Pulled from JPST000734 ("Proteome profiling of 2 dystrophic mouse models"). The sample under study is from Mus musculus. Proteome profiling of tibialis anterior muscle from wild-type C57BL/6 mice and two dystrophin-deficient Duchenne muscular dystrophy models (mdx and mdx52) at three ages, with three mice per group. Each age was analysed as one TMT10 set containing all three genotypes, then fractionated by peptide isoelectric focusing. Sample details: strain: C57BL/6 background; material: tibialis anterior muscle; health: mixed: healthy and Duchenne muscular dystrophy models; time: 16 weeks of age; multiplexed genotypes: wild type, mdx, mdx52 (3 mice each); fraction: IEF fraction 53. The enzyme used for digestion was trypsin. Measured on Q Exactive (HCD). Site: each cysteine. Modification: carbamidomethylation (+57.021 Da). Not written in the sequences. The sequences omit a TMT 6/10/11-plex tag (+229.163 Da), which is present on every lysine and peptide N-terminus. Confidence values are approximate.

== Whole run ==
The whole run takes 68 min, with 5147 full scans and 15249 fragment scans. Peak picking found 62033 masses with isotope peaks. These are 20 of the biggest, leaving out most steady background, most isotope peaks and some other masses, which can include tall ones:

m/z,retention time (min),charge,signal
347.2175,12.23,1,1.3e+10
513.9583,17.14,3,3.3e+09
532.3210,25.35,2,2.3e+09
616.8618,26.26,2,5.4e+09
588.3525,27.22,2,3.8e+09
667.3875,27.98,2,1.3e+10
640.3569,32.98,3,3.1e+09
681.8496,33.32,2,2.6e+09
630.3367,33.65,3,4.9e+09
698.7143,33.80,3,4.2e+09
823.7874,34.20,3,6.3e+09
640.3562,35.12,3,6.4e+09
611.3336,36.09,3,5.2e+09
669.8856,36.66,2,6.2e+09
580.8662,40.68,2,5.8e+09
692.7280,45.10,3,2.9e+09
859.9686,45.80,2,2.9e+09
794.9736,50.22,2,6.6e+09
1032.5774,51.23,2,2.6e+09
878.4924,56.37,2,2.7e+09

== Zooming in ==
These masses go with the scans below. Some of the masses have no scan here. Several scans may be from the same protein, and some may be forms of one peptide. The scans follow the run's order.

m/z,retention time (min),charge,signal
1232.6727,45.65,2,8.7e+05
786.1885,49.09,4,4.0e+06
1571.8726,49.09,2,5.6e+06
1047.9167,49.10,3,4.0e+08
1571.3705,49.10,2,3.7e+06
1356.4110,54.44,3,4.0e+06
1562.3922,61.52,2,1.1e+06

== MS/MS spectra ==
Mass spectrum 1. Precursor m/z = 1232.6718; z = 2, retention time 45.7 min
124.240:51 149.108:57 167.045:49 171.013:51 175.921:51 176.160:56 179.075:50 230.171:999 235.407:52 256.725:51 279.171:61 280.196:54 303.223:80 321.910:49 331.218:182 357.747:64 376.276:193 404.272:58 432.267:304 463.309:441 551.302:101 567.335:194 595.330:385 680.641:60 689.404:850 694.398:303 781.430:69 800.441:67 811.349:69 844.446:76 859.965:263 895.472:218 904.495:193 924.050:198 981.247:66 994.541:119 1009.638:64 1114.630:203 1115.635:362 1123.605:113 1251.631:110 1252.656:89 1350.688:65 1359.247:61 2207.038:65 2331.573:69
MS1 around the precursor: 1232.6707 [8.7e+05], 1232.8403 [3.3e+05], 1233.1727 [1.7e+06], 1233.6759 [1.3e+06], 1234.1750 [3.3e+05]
First choice: TTYVSGGVQEVPLSQPESK (99%)
Explained peaks: 230.171 is whole tag; 689.404 is y4; 463.309 is y2; 595.330 is b3; 432.267 is b2; 694.398 is b4; 895.472 is b7; 1114.630 is y8; 567.335 is a3; 376.276 is y1; 904.495 is y6; 331.218 is b1; 994.541 is b8; 303.223 is a1; 781.430 is b5; 800.441 is y5-17; 404.272 is a2

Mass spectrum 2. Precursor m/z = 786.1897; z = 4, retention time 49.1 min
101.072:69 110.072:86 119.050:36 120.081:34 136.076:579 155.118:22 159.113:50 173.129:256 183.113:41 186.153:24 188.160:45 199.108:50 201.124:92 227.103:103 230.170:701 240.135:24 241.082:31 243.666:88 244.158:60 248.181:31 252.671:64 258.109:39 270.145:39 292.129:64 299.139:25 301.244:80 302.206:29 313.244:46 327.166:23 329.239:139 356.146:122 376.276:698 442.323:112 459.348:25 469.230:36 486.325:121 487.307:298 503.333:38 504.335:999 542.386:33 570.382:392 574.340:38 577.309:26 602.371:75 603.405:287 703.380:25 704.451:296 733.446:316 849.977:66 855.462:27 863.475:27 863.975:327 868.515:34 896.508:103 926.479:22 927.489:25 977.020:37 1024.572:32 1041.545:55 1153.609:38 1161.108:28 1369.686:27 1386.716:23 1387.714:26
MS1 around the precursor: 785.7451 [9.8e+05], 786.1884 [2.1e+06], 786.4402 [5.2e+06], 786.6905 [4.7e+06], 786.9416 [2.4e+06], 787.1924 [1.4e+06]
First choice: VLQYYQESEKPEELGSVTVQK (99%)
Explained peaks: 504.335 is y2; 230.170 is whole tag; 376.276 is y1; 136.076 is Y immonium; 570.382 is b3; 863.975 is b10^2; 733.446 is b4; 487.307 is y2-17; 704.451 is y4; 603.405 is y3; 173.129 is VT-28 internal; 329.239 is b1; 356.146 is PEE internal; 486.325 is y2-18; 442.323 is b2; 896.508 is b5; 227.103 is PE internal; 201.124 is VT internal; 301.244 is a1; 101.072 is Q immonium; 292.129 is QY internal; 252.671 is y2^2; 244.158 is y2-17^2; 1041.545 is b13^2; 199.108 is PE-28 internal; 183.113 is VT-18 internal; 258.109 is QE internal; 574.340 is SEK internal; 1153.609 is b7; 977.020 is b12^2; 469.230 is PEEL internal; 868.515 is a5; 542.386 is a3; 1024.572 is b6; 302.206 is y3^2; 1161.108 is b16-18^2; 1369.686 is b9; 855.462 is b10-17^2; 703.380 is ESEK internal

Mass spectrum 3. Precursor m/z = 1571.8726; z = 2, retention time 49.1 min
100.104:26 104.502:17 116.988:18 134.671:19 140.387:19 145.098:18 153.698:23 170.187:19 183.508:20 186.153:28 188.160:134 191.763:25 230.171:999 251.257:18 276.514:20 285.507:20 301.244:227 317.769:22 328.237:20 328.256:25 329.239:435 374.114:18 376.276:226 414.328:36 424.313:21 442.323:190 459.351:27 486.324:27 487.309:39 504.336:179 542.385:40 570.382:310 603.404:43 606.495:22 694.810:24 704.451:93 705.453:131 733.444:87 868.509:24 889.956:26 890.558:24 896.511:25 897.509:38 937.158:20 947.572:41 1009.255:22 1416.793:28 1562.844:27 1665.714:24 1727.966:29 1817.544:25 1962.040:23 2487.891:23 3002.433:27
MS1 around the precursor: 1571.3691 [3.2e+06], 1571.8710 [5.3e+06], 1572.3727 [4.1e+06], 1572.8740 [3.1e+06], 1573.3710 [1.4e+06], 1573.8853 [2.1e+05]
First choice: VLQYYQESEKPEELGSVTVQK via the M+1 peak (99%)
Explained peaks: 230.171 is whole tag; 329.239 is b1; 570.382 is b3; 301.244 is a1; 376.276 is y1; 442.323 is b2; 504.336 is y2; 705.453 is a4; 704.451 is y4; 733.444 is b4; 603.404 is y3; 947.572 is y7; 542.385 is a3; 487.309 is y2-17; 897.509 is b5 13C; 414.328 is a2; 486.324 is y2-18; 1562.844 is parent-17^2; 896.511 is b5; 868.509 is a5; 890.558 is y6; 424.313 is b2-18

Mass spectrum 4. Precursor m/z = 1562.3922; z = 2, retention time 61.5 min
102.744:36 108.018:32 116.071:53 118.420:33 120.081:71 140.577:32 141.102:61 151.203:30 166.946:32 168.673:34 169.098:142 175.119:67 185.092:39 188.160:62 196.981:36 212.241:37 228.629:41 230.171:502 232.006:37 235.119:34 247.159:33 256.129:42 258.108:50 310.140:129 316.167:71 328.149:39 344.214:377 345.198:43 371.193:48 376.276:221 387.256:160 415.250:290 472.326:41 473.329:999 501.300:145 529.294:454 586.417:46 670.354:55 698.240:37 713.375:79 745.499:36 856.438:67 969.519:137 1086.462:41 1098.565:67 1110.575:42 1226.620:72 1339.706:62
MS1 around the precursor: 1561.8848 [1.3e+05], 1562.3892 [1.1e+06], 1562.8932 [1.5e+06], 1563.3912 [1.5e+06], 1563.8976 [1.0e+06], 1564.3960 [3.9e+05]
First choice: NANPSE(me)LEQIVLSPAFILAAESLPK (90%)
Explained peaks: 473.329 is y2; 230.171 is whole tag; 529.294 is b3; 344.214 is b1; 415.250 is b2; 376.276 is y1; 387.256 is a2; 501.300 is a3; 169.098 is PA internal; 969.519 is b7; 310.140 is PSE(me)-18 internal; 713.375 is b5; 1226.620 is b9; 316.167 is PAF internal; 120.081 is F immonium; 1098.565 is b8; 856.438 is b6; 1339.706 is b10; 141.102 is PA-28 internal; 258.108 is EQ internal; 371.193 is LEQ internal; 586.417 is y3; 256.129 is SPA internal; 185.092 is PS internal; 328.149 is PSE(me) internal

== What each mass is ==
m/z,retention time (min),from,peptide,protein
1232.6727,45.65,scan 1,TTYVSGGVQEVPLSQPESK,Col6a3
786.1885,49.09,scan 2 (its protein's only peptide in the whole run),VLQYYQESEKPEELGSVTVQK,Mtch2 (rests on one peptide)
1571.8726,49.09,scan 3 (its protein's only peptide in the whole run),VLQYYQESEKPEELGSVTVQK via the M+1 peak,Mtch2 (rests on one peptide)
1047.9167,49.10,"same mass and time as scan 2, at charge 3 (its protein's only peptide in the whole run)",VLQYYQESEKPEELGSVTVQK,Mtch2 (rests on one peptide)
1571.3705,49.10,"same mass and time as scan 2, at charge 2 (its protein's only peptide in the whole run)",VLQYYQESEKPEELGSVTVQK,Mtch2 (rests on one peptide)
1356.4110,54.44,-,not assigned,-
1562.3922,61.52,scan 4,NANPSE(me)LEQIVLSPAFILAAESLPK,Col6a3

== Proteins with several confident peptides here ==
- Scans 1 and 4: 2 peptides of Collagen alpha-3(VI) chain (Col6a3, E9PWQ3). These scans cover residues 816-834 and 976-1000 of its 3284 residues.